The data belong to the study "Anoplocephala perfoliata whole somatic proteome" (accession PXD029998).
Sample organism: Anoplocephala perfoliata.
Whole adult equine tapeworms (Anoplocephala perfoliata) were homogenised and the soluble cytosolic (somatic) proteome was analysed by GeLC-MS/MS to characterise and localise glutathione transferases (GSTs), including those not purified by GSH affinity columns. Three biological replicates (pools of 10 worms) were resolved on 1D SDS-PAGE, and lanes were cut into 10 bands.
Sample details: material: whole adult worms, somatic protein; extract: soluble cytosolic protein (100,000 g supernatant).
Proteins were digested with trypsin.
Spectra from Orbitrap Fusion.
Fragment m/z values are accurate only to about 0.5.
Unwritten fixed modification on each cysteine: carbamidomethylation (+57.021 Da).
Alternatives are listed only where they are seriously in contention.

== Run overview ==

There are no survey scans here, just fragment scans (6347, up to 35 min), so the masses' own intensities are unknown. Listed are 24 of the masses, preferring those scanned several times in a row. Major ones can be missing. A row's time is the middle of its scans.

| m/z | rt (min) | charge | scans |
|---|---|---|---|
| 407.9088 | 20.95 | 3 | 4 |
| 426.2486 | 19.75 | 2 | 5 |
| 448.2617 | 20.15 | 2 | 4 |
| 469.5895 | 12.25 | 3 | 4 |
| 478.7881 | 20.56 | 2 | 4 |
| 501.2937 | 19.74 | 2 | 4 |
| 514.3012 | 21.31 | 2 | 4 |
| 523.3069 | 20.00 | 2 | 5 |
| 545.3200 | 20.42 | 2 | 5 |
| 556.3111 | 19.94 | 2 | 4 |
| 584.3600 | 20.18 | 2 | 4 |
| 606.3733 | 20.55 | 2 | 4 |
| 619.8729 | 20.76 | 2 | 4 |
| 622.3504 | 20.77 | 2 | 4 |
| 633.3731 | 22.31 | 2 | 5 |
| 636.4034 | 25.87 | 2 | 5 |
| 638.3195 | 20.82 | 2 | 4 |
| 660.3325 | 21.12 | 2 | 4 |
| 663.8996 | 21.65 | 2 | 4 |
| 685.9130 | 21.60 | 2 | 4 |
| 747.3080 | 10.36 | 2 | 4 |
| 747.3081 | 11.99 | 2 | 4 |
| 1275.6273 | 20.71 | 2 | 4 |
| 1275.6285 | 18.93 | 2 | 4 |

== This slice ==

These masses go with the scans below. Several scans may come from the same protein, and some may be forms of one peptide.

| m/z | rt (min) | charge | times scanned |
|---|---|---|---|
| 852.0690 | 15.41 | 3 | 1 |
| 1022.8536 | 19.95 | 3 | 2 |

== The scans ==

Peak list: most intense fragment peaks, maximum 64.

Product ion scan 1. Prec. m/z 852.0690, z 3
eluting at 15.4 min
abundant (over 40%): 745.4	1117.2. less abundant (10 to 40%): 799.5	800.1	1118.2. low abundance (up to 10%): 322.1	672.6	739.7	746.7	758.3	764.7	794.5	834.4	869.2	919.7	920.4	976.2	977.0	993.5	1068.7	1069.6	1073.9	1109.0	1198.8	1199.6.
Matched peaks: nothing assigned
Proposed peptides: no peptide assigned

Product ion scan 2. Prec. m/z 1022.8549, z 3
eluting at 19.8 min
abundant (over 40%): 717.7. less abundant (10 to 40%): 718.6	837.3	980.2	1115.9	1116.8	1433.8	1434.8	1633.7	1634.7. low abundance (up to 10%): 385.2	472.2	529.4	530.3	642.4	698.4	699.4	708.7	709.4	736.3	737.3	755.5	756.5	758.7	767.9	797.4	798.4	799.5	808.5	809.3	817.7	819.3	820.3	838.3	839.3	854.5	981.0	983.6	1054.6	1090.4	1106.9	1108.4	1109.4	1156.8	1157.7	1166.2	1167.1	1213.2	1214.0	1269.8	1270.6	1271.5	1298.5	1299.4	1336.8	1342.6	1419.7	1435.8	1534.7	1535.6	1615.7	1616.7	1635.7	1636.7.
Matched peaks: 1115.9 -> y11, 1116.8 -> y11 13C, 980.2 -> b9, 1108.4 -> y20²⁺, 642.4 -> b6, 1213.2 -> y22²⁺, 755.5 -> b7, 1156.8 -> y21²⁺, 1054.6 -> b18²⁺, 756.5 -> b7 13C
Proposed peptides: {"GEIMPNIPQM(ox)SAFWYAVRTAVINAASGR": "probable"}

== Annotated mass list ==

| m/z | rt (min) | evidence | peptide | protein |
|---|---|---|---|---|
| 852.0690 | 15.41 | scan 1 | unknown | - |
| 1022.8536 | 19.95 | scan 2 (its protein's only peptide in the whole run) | GEIMPNIPQM(ox)SAFWYAVRTAVINAASGR | malE (rests on one peptide) |